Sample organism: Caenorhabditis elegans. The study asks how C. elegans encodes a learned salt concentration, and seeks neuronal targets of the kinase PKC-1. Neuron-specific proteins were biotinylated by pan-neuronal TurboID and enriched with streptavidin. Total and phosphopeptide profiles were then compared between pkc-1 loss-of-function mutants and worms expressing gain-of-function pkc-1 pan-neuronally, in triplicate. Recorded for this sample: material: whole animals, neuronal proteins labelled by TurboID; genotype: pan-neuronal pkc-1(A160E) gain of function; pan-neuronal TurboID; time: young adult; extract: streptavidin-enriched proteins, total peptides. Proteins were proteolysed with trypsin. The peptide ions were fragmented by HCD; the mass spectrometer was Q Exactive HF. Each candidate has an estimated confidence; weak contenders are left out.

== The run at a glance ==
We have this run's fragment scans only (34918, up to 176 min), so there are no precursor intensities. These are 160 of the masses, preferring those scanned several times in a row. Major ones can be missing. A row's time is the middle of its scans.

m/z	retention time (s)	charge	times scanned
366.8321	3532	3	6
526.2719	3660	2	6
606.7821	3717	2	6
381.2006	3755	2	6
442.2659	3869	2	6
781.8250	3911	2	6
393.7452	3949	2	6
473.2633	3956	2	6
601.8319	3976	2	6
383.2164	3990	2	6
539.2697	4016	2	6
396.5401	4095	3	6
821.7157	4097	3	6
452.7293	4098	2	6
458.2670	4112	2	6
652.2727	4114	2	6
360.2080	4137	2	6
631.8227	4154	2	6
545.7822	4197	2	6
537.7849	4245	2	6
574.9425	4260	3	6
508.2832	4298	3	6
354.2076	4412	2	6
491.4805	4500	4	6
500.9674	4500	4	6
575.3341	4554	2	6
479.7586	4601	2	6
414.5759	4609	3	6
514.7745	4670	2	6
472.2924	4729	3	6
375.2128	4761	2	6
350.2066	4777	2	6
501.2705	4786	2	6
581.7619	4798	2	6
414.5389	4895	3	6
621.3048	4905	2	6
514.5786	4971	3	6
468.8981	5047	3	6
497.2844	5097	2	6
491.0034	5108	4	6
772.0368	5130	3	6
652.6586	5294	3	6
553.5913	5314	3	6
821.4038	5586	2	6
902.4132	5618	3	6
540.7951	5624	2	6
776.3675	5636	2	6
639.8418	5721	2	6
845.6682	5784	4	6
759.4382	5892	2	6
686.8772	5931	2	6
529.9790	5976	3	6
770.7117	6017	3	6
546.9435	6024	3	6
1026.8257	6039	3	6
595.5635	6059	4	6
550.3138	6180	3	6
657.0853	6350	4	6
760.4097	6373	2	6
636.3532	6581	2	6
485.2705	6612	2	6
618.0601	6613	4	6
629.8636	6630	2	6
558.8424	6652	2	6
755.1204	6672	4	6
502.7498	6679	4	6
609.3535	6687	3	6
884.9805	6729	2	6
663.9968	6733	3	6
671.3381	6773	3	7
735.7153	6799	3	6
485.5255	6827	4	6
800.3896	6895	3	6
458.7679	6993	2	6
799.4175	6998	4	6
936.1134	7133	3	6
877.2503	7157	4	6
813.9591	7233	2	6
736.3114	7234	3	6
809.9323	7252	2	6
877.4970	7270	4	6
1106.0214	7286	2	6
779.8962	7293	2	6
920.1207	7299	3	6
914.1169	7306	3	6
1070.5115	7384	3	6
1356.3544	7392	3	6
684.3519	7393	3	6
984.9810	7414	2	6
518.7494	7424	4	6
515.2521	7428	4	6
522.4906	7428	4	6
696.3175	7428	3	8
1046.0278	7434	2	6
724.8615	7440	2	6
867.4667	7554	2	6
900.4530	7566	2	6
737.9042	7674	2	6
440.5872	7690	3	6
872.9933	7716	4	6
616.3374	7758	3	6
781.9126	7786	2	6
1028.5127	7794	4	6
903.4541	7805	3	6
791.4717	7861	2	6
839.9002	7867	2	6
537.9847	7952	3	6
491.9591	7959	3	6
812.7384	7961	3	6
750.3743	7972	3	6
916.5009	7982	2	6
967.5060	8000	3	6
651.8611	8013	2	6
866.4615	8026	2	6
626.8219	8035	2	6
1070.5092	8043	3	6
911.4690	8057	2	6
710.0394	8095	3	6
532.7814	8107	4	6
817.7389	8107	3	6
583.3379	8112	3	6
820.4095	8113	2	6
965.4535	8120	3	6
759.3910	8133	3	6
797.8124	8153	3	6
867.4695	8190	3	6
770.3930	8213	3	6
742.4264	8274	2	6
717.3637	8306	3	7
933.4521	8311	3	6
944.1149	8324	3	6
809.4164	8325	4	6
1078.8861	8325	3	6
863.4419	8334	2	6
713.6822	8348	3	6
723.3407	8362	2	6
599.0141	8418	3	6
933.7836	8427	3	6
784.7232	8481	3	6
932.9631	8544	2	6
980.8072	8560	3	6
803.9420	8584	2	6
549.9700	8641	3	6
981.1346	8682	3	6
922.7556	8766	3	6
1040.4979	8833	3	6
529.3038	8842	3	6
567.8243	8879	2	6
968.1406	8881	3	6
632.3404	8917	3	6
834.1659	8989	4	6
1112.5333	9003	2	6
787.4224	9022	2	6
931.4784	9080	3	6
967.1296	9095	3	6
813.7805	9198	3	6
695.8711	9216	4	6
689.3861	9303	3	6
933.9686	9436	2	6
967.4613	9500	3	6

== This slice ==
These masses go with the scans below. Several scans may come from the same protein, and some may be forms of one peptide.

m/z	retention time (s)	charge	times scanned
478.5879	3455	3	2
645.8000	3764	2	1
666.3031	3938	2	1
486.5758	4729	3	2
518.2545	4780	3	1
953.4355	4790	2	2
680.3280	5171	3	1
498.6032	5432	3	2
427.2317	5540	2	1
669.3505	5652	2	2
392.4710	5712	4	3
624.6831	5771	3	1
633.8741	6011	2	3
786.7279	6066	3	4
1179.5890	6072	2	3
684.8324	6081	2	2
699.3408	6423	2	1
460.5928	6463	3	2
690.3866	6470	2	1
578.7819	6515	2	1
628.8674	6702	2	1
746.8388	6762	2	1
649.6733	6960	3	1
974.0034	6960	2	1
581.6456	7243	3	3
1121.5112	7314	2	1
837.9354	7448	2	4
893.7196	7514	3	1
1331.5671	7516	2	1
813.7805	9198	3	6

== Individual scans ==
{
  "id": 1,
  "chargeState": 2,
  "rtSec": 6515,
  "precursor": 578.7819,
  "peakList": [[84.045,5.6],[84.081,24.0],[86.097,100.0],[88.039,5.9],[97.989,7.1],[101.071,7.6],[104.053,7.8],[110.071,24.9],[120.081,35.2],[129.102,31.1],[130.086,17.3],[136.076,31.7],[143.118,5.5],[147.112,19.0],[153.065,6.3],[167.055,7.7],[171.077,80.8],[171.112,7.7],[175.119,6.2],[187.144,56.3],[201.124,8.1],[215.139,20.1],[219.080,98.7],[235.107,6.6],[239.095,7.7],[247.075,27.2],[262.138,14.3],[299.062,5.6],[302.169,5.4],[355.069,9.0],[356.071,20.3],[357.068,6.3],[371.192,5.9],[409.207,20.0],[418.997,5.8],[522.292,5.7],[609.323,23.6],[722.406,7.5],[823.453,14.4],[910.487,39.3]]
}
Potential peptides:
1) DMSTISLFDK: 99%
Annotation:
m/z 84.081: imm(K-NH3)
m/z 86.097: imm(L/I)
m/z 88.039: a1
m/z 104.053: imm(M)
m/z 120.081: imm(F)
m/z 129.102: y1-H2O
m/z 130.086: y1-NH3
m/z 147.112: y1
m/z 187.144: int TI-CO
m/z 201.124: int IS
m/z 215.139: int TI
m/z 219.080: a2
m/z 247.075: b2
m/z 262.138: y2
m/z 302.169: int STI
m/z 409.207: y3
m/z 522.292: y4
m/z 609.323: y5
m/z 722.406: y6
m/z 823.453: y7
m/z 910.487: y8

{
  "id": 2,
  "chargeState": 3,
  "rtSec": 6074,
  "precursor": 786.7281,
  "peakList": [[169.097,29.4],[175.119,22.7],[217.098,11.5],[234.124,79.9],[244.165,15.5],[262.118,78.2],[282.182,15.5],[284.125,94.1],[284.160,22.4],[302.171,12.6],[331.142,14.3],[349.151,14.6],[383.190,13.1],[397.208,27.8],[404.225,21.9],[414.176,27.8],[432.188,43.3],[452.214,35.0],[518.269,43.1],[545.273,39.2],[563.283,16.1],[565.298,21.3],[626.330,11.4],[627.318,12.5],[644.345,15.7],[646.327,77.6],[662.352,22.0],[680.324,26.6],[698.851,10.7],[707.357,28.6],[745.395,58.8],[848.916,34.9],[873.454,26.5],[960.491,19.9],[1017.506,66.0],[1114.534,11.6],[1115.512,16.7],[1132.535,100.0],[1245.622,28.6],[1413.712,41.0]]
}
Potential peptides:
1) NFSTIVPADPAIDGSQVQNTQR: 99%
Annotation:
m/z 169.097: int PA
m/z 175.119: y1
m/z 234.124: a2
m/z 262.118: b2
m/z 282.182: int PAI
m/z 284.125: int PAD
m/z 284.160: int STI-H2O
m/z 302.171: int STI
m/z 331.142: b3-H2O
m/z 349.151: b3
m/z 383.190: int VPAD
m/z 397.208: int DPAI
m/z 404.225: y3
m/z 432.188: b4-H2O
m/z 452.214: int PADPA
m/z 518.269: y4
m/z 545.273: b5-H2O
m/z 563.283: b5
m/z 565.298: int PADPAI
m/z 644.345: b6-H2O
m/z 646.327: y5
m/z 662.352: b6
m/z 698.851: y13-NH3^2+
m/z 707.357: y13^2+
m/z 745.395: y6
m/z 848.916: y16^2+
m/z 873.454: y7
m/z 960.491: y8
m/z 1017.506: y9
m/z 1114.534: y10-H2O
m/z 1115.512: y10-NH3
m/z 1132.535: y10
m/z 1245.622: y11
m/z 1413.712: y13

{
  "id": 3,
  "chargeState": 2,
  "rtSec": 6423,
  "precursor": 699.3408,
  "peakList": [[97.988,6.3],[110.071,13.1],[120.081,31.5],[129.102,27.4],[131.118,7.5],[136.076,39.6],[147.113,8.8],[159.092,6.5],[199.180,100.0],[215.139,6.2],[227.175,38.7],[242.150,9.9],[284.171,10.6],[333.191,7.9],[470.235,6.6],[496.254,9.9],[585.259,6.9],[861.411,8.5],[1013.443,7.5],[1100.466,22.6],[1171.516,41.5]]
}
Potential peptides:
1) LIASDC[+57.0215]LEYWK: 99%
Annotation:
m/z 129.102: y1-H2O
m/z 136.076: imm(Y)
m/z 147.113: y1
m/z 159.092: imm(W)
m/z 199.180: a2
m/z 227.175: b2
m/z 333.191: y2
m/z 496.254: y3
m/z 1013.443: y7
m/z 1100.466: y8
m/z 1171.516: y9

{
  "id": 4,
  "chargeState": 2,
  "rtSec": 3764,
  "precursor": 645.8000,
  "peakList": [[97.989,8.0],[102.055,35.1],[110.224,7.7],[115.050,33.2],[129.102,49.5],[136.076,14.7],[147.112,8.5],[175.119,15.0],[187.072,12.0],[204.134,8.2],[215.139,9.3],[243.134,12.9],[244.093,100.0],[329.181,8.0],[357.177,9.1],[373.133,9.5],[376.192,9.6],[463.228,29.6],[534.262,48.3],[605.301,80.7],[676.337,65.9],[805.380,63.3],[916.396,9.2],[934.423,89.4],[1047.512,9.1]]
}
Potential peptides:
1) GGEIEEAAASNSR: 99%
Annotation:
m/z 102.055: imm(E)
m/z 115.050: b2
m/z 175.119: y1
m/z 187.072: int GE
m/z 215.139: int EI-CO
m/z 243.134: int EI
m/z 244.093: b3
m/z 329.181: a4
m/z 357.177: b4
m/z 376.192: y3
m/z 463.228: y4
m/z 534.262: y5
m/z 605.301: y6
m/z 676.337: y7
m/z 805.380: y8
m/z 934.423: y9
m/z 1047.512: y10

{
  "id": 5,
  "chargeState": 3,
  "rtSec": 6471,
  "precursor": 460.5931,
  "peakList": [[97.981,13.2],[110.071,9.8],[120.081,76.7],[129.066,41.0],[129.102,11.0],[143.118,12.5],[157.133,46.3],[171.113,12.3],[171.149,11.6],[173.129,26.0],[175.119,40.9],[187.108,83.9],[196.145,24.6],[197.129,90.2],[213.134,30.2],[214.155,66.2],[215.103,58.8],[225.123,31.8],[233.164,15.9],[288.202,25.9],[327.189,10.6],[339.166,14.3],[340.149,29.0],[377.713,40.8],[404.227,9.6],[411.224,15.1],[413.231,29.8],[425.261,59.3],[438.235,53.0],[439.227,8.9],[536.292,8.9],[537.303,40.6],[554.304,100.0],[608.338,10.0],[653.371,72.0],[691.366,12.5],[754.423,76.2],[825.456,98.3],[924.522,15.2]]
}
Potential peptides:
1) QIDVVATVEHLR: 99%
Annotation:
m/z 110.071: imm(H)
m/z 143.118: int VA-CO
m/z 171.113: int VA
m/z 175.119: y1
m/z 187.108: int DV-CO
m/z 213.134: y3^2+
m/z 214.155: a2
m/z 215.103: int DV
m/z 225.123: b2-NH3
m/z 288.202: y2
m/z 327.189: y5^2+
m/z 339.166: b3-H2O
m/z 340.149: b3-NH3
m/z 377.713: y6^2+
m/z 404.227: y7-H2O^2+
m/z 413.231: y7^2+
m/z 425.261: y3
m/z 438.235: b4-H2O
m/z 536.292: y4-H2O
m/z 537.303: b5-H2O
m/z 554.304: y4
m/z 608.338: b6-H2O
m/z 653.371: y5
m/z 754.423: y6
m/z 825.456: y7
m/z 924.522: y8

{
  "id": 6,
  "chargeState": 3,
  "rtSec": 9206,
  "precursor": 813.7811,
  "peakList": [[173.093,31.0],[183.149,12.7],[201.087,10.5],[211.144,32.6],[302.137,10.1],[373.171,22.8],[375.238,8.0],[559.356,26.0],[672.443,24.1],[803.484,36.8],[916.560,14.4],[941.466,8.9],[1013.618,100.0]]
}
Potential peptides:
1) TAEAINDLNKENLPLMIIASLR: 90%
Annotation:
m/z 173.093: b2
m/z 183.149: int LP-CO
m/z 201.087: int AE
m/z 211.144: int LP
m/z 302.137: b3
m/z 373.171: b4
m/z 375.238: y3
m/z 559.356: y5
m/z 672.443: y6
m/z 803.484: y7
m/z 916.560: y8
m/z 1013.618: y9

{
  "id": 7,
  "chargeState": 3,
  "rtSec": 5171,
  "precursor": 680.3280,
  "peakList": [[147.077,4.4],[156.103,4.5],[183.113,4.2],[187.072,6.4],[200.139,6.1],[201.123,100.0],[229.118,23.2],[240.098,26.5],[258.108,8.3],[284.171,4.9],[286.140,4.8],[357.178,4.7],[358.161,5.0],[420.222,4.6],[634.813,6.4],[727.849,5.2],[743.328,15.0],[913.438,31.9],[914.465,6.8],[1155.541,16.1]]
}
Potential peptides:
1) DIEQVGEINQGLDNTEHK: 90%
Annotation:
m/z 187.072: int GE
m/z 201.123: a2
m/z 229.118: b2
m/z 240.098: int EQ-H2O
m/z 258.108: int EQ
m/z 284.171: y2
m/z 286.140: int VGE
m/z 357.178: int EQV
m/z 358.161: b3
m/z 634.813: y11^2+
m/z 727.849: y13^2+
m/z 743.328: y6
m/z 913.438: y8
m/z 1155.541: y10

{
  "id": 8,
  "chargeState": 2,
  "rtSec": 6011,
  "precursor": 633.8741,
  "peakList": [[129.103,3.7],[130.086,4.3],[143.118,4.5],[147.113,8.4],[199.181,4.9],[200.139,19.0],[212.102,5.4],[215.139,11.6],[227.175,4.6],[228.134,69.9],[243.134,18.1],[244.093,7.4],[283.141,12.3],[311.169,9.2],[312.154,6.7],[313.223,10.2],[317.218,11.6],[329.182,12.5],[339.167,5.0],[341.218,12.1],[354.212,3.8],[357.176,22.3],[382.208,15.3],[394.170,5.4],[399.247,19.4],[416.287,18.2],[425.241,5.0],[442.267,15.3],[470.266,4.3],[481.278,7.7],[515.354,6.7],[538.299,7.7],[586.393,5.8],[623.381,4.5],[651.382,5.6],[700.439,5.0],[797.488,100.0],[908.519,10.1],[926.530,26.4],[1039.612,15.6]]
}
Potential peptides:
1) GGILEPNAVVGIK: 99%
Annotation:
m/z 129.103: y1-H2O
m/z 130.086: y1-NH3
m/z 147.113: y1
m/z 199.181: int IL-CO
m/z 200.139: a3
m/z 212.102: int PN
m/z 215.139: int LE-CO
m/z 227.175: int IL
m/z 228.134: b3
m/z 243.134: int LE
m/z 283.141: int PNA
m/z 313.223: a4
m/z 317.218: y3
m/z 341.218: b4
m/z 382.208: int PNAV
m/z 399.247: y8^2+
m/z 416.287: y4
m/z 442.267: a5
m/z 470.266: b5
m/z 481.278: int PNAVV
m/z 515.354: y5
m/z 538.299: int PNAVVG
m/z 586.393: y6
m/z 700.439: y7
m/z 797.488: y8
m/z 908.519: y9-H2O
m/z 926.530: y9
m/z 1039.612: y10

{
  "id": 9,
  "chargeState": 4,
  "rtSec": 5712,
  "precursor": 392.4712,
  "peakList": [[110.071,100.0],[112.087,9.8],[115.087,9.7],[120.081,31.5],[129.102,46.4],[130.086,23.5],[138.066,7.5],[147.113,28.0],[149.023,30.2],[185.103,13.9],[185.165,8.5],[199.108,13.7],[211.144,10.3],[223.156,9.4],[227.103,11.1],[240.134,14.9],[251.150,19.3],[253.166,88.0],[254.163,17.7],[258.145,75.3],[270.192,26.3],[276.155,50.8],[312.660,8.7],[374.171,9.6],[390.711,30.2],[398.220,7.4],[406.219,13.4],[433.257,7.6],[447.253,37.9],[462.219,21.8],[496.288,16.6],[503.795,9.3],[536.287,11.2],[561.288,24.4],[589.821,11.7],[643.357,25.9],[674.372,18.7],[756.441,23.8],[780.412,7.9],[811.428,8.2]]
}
Potential peptides:
1) IRPEFIHLVADEK: 99%
Annotation:
m/z 110.071: imm(H)
m/z 112.087: imm(R-NH3)
m/z 120.081: imm(F)
m/z 129.102: y1-H2O
m/z 130.086: y1-NH3
m/z 147.113: y1
m/z 199.108: int PE-CO
m/z 223.156: int IH-CO
m/z 227.103: int PE
m/z 240.134: b4-NH3^2+
m/z 251.150: int IH
m/z 253.166: b2-NH3
m/z 254.163: int RP
m/z 258.145: y2-H2O
m/z 270.192: b2
m/z 276.155: y2
m/z 374.171: int PEF
m/z 398.220: int FIH
m/z 406.219: y7^2+
m/z 447.253: b7^2+
m/z 462.219: y4
m/z 496.288: b4
m/z 503.795: b8^2+
m/z 561.288: y5
m/z 643.357: b5
m/z 674.372: y6
m/z 756.441: b6
m/z 811.428: y7

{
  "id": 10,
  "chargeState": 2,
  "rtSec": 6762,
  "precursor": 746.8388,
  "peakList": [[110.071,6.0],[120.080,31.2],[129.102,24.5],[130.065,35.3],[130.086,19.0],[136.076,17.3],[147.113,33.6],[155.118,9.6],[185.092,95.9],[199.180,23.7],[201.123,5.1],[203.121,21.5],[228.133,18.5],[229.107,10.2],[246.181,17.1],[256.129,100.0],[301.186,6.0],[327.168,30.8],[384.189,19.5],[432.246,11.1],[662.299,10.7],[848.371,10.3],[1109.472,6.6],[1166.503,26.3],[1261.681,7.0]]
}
Potential peptides:
1) [+42.0106]-AAAAGFNWDDADVK: 99%
Annotation:
m/z 120.080: imm(F)
m/z 129.102: y1-H2O
m/z 130.086: y1-NH3
m/z 147.113: y1
m/z 185.092: b2
m/z 228.133: a3
m/z 246.181: y2
m/z 256.129: b3
m/z 327.168: b4
m/z 384.189: b5
m/z 432.246: y4
m/z 662.299: y6
m/z 848.371: y7
m/z 1109.472: y9
m/z 1166.503: y10

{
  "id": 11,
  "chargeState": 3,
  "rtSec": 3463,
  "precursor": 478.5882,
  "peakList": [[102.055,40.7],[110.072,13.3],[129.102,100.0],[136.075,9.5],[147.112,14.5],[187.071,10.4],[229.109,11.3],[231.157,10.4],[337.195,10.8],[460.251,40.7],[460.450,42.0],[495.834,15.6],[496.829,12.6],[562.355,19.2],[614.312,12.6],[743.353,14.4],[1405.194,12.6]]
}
Potential peptides:
1) KLDAEGEETSVKK: 90%
Annotation:
m/z 102.055: imm(E)
m/z 129.102: y1-H2O
m/z 147.112: y1
m/z 231.157: y4^2+
m/z 337.195: y6-H2O^2+
m/z 562.355: y5
m/z 614.312: b6
m/z 743.353: b7

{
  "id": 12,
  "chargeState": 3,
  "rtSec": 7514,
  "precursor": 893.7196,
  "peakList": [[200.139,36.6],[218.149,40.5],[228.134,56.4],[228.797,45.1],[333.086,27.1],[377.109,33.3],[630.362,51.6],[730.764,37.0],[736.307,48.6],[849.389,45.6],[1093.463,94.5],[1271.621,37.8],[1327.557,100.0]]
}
Potential peptides:
1) NLSNQTGIC[+57.0215]DTM[+15.9949]SFDEIC[+57.0215]GDWAK isolated at M+1: 85%
Annotation:
m/z 200.139: a2
m/z 218.149: y2
m/z 228.134: b2
m/z 333.086: int C[+57.0215]GD
m/z 377.109: int C[+57.0215]DT
m/z 736.307: y6
m/z 849.389: y7
m/z 1093.463: y9
m/z 1327.557: y11

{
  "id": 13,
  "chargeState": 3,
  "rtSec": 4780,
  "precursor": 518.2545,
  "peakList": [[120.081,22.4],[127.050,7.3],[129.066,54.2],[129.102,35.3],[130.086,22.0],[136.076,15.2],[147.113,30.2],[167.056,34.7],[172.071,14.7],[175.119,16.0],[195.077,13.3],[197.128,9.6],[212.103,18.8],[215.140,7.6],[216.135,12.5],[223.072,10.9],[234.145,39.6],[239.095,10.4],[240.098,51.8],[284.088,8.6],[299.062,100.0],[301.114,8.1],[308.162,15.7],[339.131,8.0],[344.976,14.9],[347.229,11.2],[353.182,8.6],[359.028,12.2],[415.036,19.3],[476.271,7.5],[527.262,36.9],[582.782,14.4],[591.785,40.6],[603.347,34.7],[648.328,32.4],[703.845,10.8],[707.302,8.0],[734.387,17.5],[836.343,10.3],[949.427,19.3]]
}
Potential peptides:
1) EQLEERYEELSK: 99%
Annotation:
m/z 129.102: y1-H2O
m/z 130.086: y1-NH3
m/z 136.076: imm(Y)
m/z 147.113: y1
m/z 216.135: y2-H2O
m/z 234.145: y2
m/z 240.098: b2-H2O
m/z 347.229: y3
m/z 353.182: b3-H2O
m/z 476.271: y4
m/z 527.262: y8^2+
m/z 582.782: y9-H2O^2+
m/z 591.785: y9^2+
m/z 648.328: y10^2+
m/z 703.845: y11-NH3^2+

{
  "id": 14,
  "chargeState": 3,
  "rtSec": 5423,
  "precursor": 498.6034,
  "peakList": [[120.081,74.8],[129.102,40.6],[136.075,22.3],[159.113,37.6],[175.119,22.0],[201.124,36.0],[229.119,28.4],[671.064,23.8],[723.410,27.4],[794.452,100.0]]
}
Potential peptides:
1) IDSVEGVASAVYKR: 90%
Annotation:
m/z 136.075: imm(Y)
m/z 175.119: y1
m/z 201.124: a2
m/z 229.119: b2
m/z 723.410: y6
m/z 794.452: y7

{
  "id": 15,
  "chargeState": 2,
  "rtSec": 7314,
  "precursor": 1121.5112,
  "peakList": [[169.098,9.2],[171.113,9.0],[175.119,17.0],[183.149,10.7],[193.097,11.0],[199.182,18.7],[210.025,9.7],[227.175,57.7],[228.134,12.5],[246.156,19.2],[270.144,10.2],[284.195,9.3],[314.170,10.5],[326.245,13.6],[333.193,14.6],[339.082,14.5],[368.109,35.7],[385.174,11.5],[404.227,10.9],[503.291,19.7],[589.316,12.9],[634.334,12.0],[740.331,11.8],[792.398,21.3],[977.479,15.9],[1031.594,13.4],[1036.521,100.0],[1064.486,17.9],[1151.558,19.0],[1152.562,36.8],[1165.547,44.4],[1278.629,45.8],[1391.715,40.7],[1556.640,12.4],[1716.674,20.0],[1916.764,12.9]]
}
Potential peptides:
1) LIVAEC[+57.0215]DC[+57.0215]EDPFSAMSAVAR isolated at M+1: 90%
Annotation:
m/z 175.119: y1
m/z 199.182: a2
m/z 227.175: b2
m/z 246.156: y2
m/z 284.195: int IVA
m/z 326.245: b3
m/z 503.291: y5
m/z 634.334: y6
m/z 792.398: y8
m/z 1036.521: y10
m/z 1151.558: y11
m/z 1152.562: y11 iso1

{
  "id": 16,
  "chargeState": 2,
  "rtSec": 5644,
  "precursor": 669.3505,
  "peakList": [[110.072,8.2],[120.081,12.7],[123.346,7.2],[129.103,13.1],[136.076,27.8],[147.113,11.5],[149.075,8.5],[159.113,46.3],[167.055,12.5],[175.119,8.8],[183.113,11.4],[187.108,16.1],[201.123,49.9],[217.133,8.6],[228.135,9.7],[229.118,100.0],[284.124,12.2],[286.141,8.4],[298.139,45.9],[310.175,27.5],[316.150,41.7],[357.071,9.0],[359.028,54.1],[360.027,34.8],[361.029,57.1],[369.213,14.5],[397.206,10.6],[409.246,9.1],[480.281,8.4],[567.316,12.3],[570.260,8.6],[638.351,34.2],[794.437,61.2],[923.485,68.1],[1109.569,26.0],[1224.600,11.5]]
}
Compared with scan 14, this peptide measures about 156.10 Da lighter. Recurring here: scan 14's b2. Moved by the same mass: that scan's y6 to 567.316 (y5 here), y7 to 638.351 (y6 here).
Potential peptides:
1) IDSVEGVASAVYK: 99%
Annotation:
m/z 129.103: y1-H2O
m/z 136.076: imm(Y)
m/z 147.113: y1
m/z 159.113: int SV-CO
m/z 187.108: int SV
m/z 201.123: a2
m/z 228.135: int GVA
m/z 229.118: b2
m/z 286.141: int VEG
m/z 298.139: b3-H2O
m/z 310.175: y2
m/z 316.150: b3
m/z 369.213: y7^2+
m/z 397.206: b4-H2O
m/z 409.246: y3
m/z 480.281: y4
m/z 567.316: y5
m/z 638.351: y6
m/z 794.437: y8
m/z 923.485: y9
m/z 1109.569: y11
m/z 1224.600: y12

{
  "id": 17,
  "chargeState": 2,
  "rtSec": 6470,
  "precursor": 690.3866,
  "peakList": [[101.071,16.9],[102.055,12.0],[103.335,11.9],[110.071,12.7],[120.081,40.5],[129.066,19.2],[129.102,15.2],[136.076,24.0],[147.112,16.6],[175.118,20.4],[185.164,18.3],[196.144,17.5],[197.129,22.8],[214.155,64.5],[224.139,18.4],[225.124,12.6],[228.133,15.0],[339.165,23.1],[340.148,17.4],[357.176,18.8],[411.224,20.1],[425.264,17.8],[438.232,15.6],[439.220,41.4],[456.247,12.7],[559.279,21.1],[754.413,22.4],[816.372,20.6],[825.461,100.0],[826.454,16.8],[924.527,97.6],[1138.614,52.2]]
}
The same neutral mass as scan 5, in a different charge state and at about the same time. Shared peaks include that scan's y1, y3, y6, y7 and y8.
Potential peptides:
1) QIDVVATVEHLR: 99%
Annotation:
m/z 101.071: a1
m/z 102.055: imm(E)
m/z 110.071: imm(H)
m/z 175.118: y1
m/z 214.155: a2
m/z 224.139: b2-H2O
m/z 225.124: b2-NH3
m/z 339.165: b3-H2O
m/z 340.148: b3-NH3
m/z 357.176: b3
m/z 425.264: y3
m/z 438.232: b4-H2O
m/z 439.220: b4-NH3
m/z 456.247: b4
m/z 754.413: y6
m/z 825.461: y7
m/z 826.454: b8
m/z 924.527: y8
m/z 1138.614: y10

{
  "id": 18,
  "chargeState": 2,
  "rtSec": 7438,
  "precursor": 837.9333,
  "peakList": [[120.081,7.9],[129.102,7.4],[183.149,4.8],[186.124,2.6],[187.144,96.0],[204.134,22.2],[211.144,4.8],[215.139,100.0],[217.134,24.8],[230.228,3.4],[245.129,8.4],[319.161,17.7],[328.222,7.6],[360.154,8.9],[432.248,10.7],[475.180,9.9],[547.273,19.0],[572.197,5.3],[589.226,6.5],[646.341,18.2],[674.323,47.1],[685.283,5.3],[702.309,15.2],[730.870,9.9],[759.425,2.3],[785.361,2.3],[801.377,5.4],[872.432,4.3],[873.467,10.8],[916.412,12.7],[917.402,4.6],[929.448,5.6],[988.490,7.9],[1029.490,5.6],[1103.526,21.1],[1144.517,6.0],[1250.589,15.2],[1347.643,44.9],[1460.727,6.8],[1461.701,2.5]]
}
Potential peptides:
1) TILPFDDNIVDIDGK: 99%
Annotation:
m/z 120.081: imm(F)
m/z 129.102: y1-H2O
m/z 183.149: int LP-CO
m/z 186.124: y2-H2O
m/z 187.144: a2
m/z 204.134: y2
m/z 211.144: int LP
m/z 215.139: b2
m/z 217.134: int PF-CO
m/z 245.129: int PF
m/z 319.161: y3
m/z 328.222: b3
m/z 360.154: int PFD
m/z 432.248: y4
m/z 475.180: int PFDD
m/z 547.273: y5
m/z 589.226: int PFDDN
m/z 646.341: y6
m/z 674.323: y12^2+
m/z 702.309: int PFDDNI
m/z 730.870: y13^2+
m/z 759.425: y7
m/z 873.467: y8
m/z 988.490: y9
m/z 1103.526: y10
m/z 1250.589: y11
m/z 1347.643: y12
m/z 1460.727: y13

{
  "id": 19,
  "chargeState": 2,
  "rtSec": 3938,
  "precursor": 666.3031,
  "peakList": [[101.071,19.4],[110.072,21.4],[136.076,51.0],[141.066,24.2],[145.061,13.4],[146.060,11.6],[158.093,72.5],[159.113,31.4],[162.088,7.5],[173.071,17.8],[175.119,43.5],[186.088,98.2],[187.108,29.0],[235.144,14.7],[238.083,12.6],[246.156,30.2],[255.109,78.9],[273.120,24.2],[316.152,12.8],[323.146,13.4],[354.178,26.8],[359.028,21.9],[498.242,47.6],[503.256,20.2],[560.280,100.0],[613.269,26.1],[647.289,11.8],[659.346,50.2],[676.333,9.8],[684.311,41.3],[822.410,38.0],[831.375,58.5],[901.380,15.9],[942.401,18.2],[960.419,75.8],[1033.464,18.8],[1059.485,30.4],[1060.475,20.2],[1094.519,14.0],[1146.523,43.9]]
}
Potential peptides:
1) NASVEFADAHDR: 99%
Annotation:
m/z 110.072: imm(H)
m/z 158.093: a2
m/z 159.113: int SV-CO
m/z 175.119: y1
m/z 186.088: b2
m/z 187.108: int SV
m/z 255.109: b3-H2O
m/z 273.120: b3
m/z 316.152: int SVE
m/z 354.178: b4-H2O
m/z 498.242: y4
m/z 613.269: y5
m/z 684.311: y6
m/z 831.375: y7
m/z 942.401: y8-H2O
m/z 960.419: y8
m/z 1059.485: y9
m/z 1146.523: y10

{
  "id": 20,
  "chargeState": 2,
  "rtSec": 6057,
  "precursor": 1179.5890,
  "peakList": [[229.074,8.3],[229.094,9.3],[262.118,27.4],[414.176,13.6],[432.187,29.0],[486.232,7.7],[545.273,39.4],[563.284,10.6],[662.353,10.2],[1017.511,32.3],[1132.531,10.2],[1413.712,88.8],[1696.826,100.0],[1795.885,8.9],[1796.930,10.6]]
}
Same neutral mass as scan 2, in a different charge state and at about the same time. Shared peaks include scan 2's b2, b5, b6, y9, y10 and y13.
Potential peptides:
1) NFSTIVPADPAIDGSQVQNTQR: 90%
Annotation:
m/z 262.118: b2
m/z 432.187: b4-H2O
m/z 545.273: b5-H2O
m/z 563.284: b5
m/z 662.353: b6
m/z 1017.511: y9
m/z 1132.531: y10
m/z 1413.712: y13
m/z 1696.826: y16
m/z 1795.885: y17

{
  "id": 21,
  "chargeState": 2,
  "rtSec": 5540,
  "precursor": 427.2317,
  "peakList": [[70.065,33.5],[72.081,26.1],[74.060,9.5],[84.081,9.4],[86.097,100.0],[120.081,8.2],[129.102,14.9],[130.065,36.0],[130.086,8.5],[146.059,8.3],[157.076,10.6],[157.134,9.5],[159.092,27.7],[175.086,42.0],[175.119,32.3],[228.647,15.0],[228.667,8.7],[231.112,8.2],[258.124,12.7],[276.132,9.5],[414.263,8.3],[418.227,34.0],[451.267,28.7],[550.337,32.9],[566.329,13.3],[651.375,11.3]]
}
Potential peptides: unidentified

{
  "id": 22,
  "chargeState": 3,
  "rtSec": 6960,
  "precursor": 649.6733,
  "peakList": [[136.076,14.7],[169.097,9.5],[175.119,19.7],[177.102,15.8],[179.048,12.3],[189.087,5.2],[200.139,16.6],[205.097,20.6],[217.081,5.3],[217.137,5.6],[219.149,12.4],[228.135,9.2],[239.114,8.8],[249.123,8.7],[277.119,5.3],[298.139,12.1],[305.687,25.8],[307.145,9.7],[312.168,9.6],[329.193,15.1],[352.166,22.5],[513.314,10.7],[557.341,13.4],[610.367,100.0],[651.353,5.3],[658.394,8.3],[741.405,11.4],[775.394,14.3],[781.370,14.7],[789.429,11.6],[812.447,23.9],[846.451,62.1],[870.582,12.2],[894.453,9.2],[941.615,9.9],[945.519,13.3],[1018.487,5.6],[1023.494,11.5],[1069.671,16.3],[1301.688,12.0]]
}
Potential peptides:
1) DTVNTVYATAVAMPALPGR: 90%
Annotation:
m/z 136.076: imm(Y)
m/z 169.097: int PA
m/z 175.119: y1
m/z 189.087: a2
m/z 217.081: b2
m/z 298.139: b3-H2O
m/z 305.687: y6^2+
m/z 312.168: y3-NH3
m/z 329.193: y3
m/z 513.314: y5
m/z 610.367: y6
m/z 741.405: y7
m/z 812.447: y8
m/z 1018.487: b10-H2O
Probably mixed in: GFFVGMTPTLAR, 2+, precursor 648.84. Ions: b2 205.097, b3 352.166, y5 557.341, y7 789.429, y8 846.451, y9 945.519

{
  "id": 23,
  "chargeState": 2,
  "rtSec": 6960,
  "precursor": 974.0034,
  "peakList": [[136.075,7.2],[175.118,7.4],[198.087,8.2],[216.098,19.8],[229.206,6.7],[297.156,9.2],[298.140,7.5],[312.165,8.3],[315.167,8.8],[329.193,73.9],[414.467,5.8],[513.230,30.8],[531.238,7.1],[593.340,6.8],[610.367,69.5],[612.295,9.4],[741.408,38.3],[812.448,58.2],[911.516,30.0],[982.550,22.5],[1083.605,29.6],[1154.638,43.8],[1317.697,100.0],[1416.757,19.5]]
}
The same neutral mass as scan 22, in a different charge state and at about the same time. Recurring here: that scan's y1, y3, y6, y7 and y8.
Potential peptides:
1) DTVNTVYATAVAMPALPGR: 99%
Annotation:
m/z 136.075: imm(Y)
m/z 175.118: y1
m/z 198.087: int NT-H2O
m/z 216.098: int NT
m/z 297.156: int TVN-H2O
m/z 298.140: b3-H2O
m/z 312.165: y3-NH3
m/z 315.167: int TVN
m/z 329.193: y3
m/z 513.230: b5-H2O
m/z 531.238: b5
m/z 593.340: y6-NH3
m/z 610.367: y6
m/z 612.295: b6-H2O
m/z 741.408: y7
m/z 812.448: y8
m/z 911.516: y9
m/z 982.550: y10
m/z 1083.605: y11
m/z 1154.638: y12
m/z 1317.697: y13
m/z 1416.757: y14

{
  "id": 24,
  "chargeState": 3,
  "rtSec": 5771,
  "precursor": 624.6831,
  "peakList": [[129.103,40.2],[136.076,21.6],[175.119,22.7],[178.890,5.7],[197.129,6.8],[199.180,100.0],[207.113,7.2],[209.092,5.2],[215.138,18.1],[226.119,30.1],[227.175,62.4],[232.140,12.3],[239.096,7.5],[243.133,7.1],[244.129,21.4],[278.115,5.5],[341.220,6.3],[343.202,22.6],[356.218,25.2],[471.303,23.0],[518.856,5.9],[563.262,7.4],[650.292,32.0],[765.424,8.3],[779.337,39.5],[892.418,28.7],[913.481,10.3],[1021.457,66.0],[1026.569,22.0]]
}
Potential peptides:
1) DKVYNLILQQADKPAR: 90%
Annotation:
m/z 136.076: imm(Y)
m/z 175.119: y1
m/z 226.119: b2-H2O
m/z 244.129: b2
m/z 341.220: int NLI
m/z 471.303: y4
m/z 765.424: b13^2+
m/z 913.481: y8
m/z 1026.569: y9

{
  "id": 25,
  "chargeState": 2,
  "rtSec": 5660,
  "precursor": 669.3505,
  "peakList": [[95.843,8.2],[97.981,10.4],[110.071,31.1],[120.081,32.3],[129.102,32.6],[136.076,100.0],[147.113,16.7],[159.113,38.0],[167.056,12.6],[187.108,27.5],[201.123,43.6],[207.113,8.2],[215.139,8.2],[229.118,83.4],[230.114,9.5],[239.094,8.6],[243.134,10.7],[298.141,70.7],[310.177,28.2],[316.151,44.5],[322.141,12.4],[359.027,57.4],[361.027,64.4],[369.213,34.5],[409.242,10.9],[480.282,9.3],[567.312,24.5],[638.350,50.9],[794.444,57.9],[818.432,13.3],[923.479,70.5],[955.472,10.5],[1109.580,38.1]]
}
Same precursor as scan 16 and at about the same time. Recurring here: that scan's y3, y4, y5, y6, y7^2+, y8, y9 and y11.
Potential peptides:
1) IDSVEGVASAVYK: 99%
Annotation:
m/z 129.102: y1-H2O
m/z 136.076: imm(Y)
m/z 147.113: y1
m/z 159.113: int SV-CO
m/z 187.108: int SV
m/z 201.123: a2
m/z 229.118: b2
m/z 230.114: int ASA
m/z 298.141: b3-H2O
m/z 310.177: y2
m/z 316.151: b3
m/z 369.213: y7^2+
m/z 409.242: y3
m/z 480.282: y4
m/z 567.312: y5
m/z 638.350: y6
m/z 794.444: y8
m/z 923.479: y9
m/z 1109.580: y11

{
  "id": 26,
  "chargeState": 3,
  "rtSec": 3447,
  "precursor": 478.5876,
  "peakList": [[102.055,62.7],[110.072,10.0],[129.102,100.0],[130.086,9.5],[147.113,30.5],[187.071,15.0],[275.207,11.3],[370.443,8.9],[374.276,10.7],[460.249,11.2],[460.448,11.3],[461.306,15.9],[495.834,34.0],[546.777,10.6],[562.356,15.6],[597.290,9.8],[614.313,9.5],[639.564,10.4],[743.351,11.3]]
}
The same precursor as scan 11 and at about the same time. Recurring here: that scan's b6, b7, y1 and y5.
Potential peptides:
1) KLDAEGEETSVKK: 99%
Annotation:
m/z 102.055: imm(E)
m/z 129.102: y1-H2O
m/z 130.086: y1-NH3
m/z 147.113: y1
m/z 275.207: y2
m/z 374.276: y3
m/z 461.306: y4
m/z 562.356: y5
m/z 597.290: b6-NH3
m/z 614.313: b6
m/z 743.351: b7

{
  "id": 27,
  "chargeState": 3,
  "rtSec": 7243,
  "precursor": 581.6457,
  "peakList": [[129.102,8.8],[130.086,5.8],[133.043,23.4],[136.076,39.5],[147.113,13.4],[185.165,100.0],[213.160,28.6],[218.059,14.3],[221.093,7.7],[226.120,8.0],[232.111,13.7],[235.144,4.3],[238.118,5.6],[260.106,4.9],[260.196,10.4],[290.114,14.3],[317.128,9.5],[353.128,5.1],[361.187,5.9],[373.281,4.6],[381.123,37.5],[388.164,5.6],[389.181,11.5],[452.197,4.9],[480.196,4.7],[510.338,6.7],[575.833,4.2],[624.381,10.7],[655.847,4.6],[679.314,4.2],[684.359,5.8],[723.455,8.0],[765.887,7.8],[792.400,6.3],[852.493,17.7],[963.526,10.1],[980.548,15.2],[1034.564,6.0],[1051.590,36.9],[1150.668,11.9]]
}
Potential peptides:
1) LVYGC[+57.0215]VAQEVNHLLK: 99%
Annotation:
m/z 129.102: y1-H2O
m/z 130.086: y1-NH3
m/z 133.043: imm(C(cam))
m/z 136.076: imm(Y)
m/z 147.113: y1
m/z 185.165: a2
m/z 213.160: b2
m/z 218.059: int GC[+57.0215]
m/z 221.093: int YG
m/z 232.111: int C[+57.0215]V-CO
m/z 260.106: int C[+57.0215]V
m/z 260.196: y2
m/z 317.128: int GC[+57.0215]V
m/z 373.281: y3
m/z 381.123: int YGC[+57.0215]
m/z 388.164: int GC[+57.0215]VA
m/z 510.338: y4
m/z 575.833: y10^2+
m/z 624.381: y5
m/z 655.847: y11^2+
m/z 684.359: y12^2+
m/z 723.455: y6
m/z 765.887: y13^2+
m/z 852.493: y7
m/z 963.526: y8-NH3
m/z 980.548: y8
m/z 1034.564: y9-NH3
m/z 1051.590: y9
m/z 1150.668: y10

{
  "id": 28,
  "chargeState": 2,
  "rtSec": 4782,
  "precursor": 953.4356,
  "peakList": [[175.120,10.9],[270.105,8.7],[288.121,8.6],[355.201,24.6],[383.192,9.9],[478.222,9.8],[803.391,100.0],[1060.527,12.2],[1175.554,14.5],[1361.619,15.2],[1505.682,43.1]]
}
Potential peptides:
1) ETGIGSGEDGSLPVESSER: 90%
Annotation:
m/z 175.120: y1
m/z 270.105: b3-H2O
m/z 288.121: b3
m/z 355.201: int GSLP
m/z 383.192: b4-H2O
m/z 478.222: y4
m/z 803.391: y7
m/z 1060.527: y10
m/z 1175.554: y11
m/z 1361.619: y13
m/z 1505.682: y15

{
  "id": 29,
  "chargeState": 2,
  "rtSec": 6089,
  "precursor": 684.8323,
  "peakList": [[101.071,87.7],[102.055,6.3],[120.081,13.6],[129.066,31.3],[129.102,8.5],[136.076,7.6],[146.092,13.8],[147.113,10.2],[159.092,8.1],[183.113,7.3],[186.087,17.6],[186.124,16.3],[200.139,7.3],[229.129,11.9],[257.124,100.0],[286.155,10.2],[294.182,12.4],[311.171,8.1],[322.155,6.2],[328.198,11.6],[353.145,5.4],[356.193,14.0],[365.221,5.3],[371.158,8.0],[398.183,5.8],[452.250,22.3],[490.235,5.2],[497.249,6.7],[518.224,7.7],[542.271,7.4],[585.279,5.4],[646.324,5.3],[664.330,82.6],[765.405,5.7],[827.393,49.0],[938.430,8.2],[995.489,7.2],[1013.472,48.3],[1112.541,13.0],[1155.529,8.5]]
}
Potential peptides:
1) AGQVWYPDSAFK: 99%
Annotation:
m/z 101.071: a2
m/z 120.081: imm(F)
m/z 129.066: b2
m/z 129.102: y1-H2O
m/z 136.076: imm(Y)
m/z 147.113: y1
m/z 159.092: imm(W)
m/z 186.087: int GQ
m/z 229.129: a3
m/z 257.124: b3
m/z 286.155: int VW
m/z 294.182: y2
m/z 328.198: a4
m/z 356.193: b4
m/z 365.221: y3
m/z 371.158: int PDSA
m/z 452.250: y4
m/z 518.224: int PDSAF
m/z 542.271: b5
m/z 646.324: y6-H2O
m/z 664.330: y6
m/z 827.393: y7
m/z 1013.472: y8
m/z 1112.541: y9

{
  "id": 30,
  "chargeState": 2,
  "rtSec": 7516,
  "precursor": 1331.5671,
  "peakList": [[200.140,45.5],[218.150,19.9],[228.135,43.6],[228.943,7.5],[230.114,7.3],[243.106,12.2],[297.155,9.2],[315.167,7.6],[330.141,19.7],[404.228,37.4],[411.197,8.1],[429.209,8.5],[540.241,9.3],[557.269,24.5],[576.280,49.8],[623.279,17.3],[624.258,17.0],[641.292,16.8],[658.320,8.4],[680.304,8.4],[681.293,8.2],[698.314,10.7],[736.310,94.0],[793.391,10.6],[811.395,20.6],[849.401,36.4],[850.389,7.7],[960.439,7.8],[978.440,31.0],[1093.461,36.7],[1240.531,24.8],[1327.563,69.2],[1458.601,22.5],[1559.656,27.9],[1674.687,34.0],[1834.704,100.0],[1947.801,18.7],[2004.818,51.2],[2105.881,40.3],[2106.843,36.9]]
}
Potential peptides:
1) NLSNQTGIC[+57.0215]DTMSFDEIC[+57.0215]GDWAK: 99%
Annotation:
m/z 200.140: a2
m/z 218.150: y2
m/z 228.135: b2
m/z 230.114: int QT
m/z 297.155: b3-H2O
m/z 315.167: b3
m/z 330.141: int SNQ
m/z 404.228: y3
m/z 411.197: b4-H2O
m/z 429.209: b4
m/z 540.241: b5-NH3
m/z 557.269: b5
m/z 576.280: y5
m/z 641.292: b6-NH3
m/z 658.320: b6
m/z 698.314: b7-NH3
m/z 736.310: y6
m/z 811.395: b8-NH3
m/z 849.401: y7
m/z 960.439: y8-H2O
m/z 978.440: y8
m/z 1093.461: y9
m/z 1240.531: y10
m/z 1327.563: y11
m/z 1458.601: y12
m/z 1559.656: y13
m/z 1674.687: y14
m/z 1834.704: y15
m/z 1947.801: y16
m/z 2004.818: y17
m/z 2105.881: y18

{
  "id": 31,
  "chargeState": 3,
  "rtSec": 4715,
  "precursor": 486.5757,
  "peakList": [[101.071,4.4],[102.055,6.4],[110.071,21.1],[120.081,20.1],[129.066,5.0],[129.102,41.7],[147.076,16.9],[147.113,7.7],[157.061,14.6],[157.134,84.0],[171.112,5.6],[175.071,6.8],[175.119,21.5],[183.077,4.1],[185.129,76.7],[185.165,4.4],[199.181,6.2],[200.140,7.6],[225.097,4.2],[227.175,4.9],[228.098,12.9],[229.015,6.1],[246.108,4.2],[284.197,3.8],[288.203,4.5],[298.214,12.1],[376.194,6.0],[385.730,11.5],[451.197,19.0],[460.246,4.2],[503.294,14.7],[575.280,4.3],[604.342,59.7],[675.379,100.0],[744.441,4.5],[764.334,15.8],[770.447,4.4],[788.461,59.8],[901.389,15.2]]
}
Potential peptides:
1) SSAVLVHSWDGSGR: 90%
Annotation:
m/z 110.071: imm(H)
m/z 147.076: a2
m/z 157.061: b2-H2O
m/z 175.071: b2
m/z 175.119: y1
m/z 228.098: b3-H2O
m/z 246.108: b3
m/z 284.197: int AVL
m/z 376.194: y4
m/z 451.197: y8^2+
m/z 764.334: y7
m/z 901.389: y8
Probably mixed in: ALIATSQLR, 2+, precursor 486.79. Ions: b2 185.129, y2 288.203, b3 298.214, y4 503.294, y5 604.342, y6 675.379, y7 788.461

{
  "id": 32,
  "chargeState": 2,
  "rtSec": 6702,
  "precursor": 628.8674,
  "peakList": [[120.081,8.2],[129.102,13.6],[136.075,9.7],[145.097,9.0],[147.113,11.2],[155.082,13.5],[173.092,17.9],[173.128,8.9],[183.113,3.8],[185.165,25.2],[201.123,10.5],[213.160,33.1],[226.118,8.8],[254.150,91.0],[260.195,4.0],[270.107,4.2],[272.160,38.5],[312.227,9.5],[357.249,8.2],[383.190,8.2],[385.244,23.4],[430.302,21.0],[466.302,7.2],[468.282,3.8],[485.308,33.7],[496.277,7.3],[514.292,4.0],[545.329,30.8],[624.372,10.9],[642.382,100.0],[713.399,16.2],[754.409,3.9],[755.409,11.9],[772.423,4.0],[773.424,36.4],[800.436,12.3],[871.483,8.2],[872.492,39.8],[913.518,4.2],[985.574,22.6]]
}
Potential peptides: no confident match

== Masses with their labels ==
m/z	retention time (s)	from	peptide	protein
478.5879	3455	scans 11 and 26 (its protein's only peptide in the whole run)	KLDAEGEETSVKK	T-complex protein 11-like protein 1 (G5ECL1) (rests on one peptide)
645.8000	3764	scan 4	GGEIEEAAASNSR	DapB_N domain-containing protein (G5EDC9)
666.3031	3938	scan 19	NASVEFADAHDR	pod-2
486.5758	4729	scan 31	SSAVLVHSWDGSGR	ida-1
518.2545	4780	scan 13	EQLEERYEELSK	pod-2
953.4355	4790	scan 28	ETGIGSGEDGSLPVESSER	ida-1
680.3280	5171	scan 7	DIEQVGEINQGLDNTEHK	ida-1
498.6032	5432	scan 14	IDSVEGVASAVYKR	ida-1
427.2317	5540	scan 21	unassigned	-
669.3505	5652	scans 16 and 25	IDSVEGVASAVYK	ida-1
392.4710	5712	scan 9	IRPEFIHLVADEK	pod-2
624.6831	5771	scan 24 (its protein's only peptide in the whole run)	DKVYNLILQQADKPAR	ulp-2 (rests on one peptide)
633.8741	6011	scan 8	GGILEPNAVVGIK	pod-2
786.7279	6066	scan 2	NFSTIVPADPAIDGSQVQNTQR	pod-2
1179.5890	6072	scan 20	NFSTIVPADPAIDGSQVQNTQR	pod-2
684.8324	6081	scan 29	AGQVWYPDSAFK	pod-2
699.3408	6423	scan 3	LIASDC[+57.0215]LEYWK	DapB_N domain-containing protein (G5EDC9)
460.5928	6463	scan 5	QIDVVATVEHLR	ida-1
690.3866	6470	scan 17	QIDVVATVEHLR	ida-1
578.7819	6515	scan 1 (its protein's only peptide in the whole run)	DMSTISLFDK	Chloride channel protein CLC-d (Q95R11) (rests on one peptide)
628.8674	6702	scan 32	unassigned	-
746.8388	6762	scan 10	[+42.0106]-AAAAGFNWDDADVK	tppp-1
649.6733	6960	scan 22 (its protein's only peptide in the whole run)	DTVNTVYATAVAMPALPGR	col-122 (rests on one peptide)
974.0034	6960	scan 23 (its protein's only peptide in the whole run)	DTVNTVYATAVAMPALPGR	col-122 (rests on one peptide)
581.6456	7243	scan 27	LVYGC[+57.0215]VAQEVNHLLK	ida-1
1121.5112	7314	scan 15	LIVAEC[+57.0215]DC[+57.0215]EDPFSAMSAVAR isolated at M+1	DapB_N domain-containing protein (G5EDC9)
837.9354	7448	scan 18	TILPFDDNIVDIDGK	ida-1
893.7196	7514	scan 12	NLSNQTGIC[+57.0215]DTM[+15.9949]SFDEIC[+57.0215]GDWAK isolated at M+1	pod-2
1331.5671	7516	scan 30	NLSNQTGIC[+57.0215]DTMSFDEIC[+57.0215]GDWAK	pod-2
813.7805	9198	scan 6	TAEAINDLNKENLPLMIIASLR	pod-2

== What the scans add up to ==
- Scans 2, 6, 8, 9, 12, 13, 19, 20, 29 and 30: 8 peptides of Acetyl-CoA carboxylase (pod-2, H2L0M0). These scans cover residues 1811-1833, 1856-1911, 1964-1976, 1979-1991, 2021-2032 and 2036-2047 of its 2165 residues.
- Scans 3, 4 and 15: 3 peptides of DapB_N domain-containing protein (CELE_W07A12.8, G5EDC9). These scans cover residues 89-121 and 138-148 of its 160 residues.
- Scans 5, 7, 14, 16, 17, 18, 25, 27, 28 and 31: 8 peptides of Receptor-type tyrosine-protein phosphatase-like ida-1 (ida-1, G5EGJ5). These scans cover residues 258-275, 352-365, 379-397, 531-545, 689-702, 722-733 and 748-762 of its 767 residues.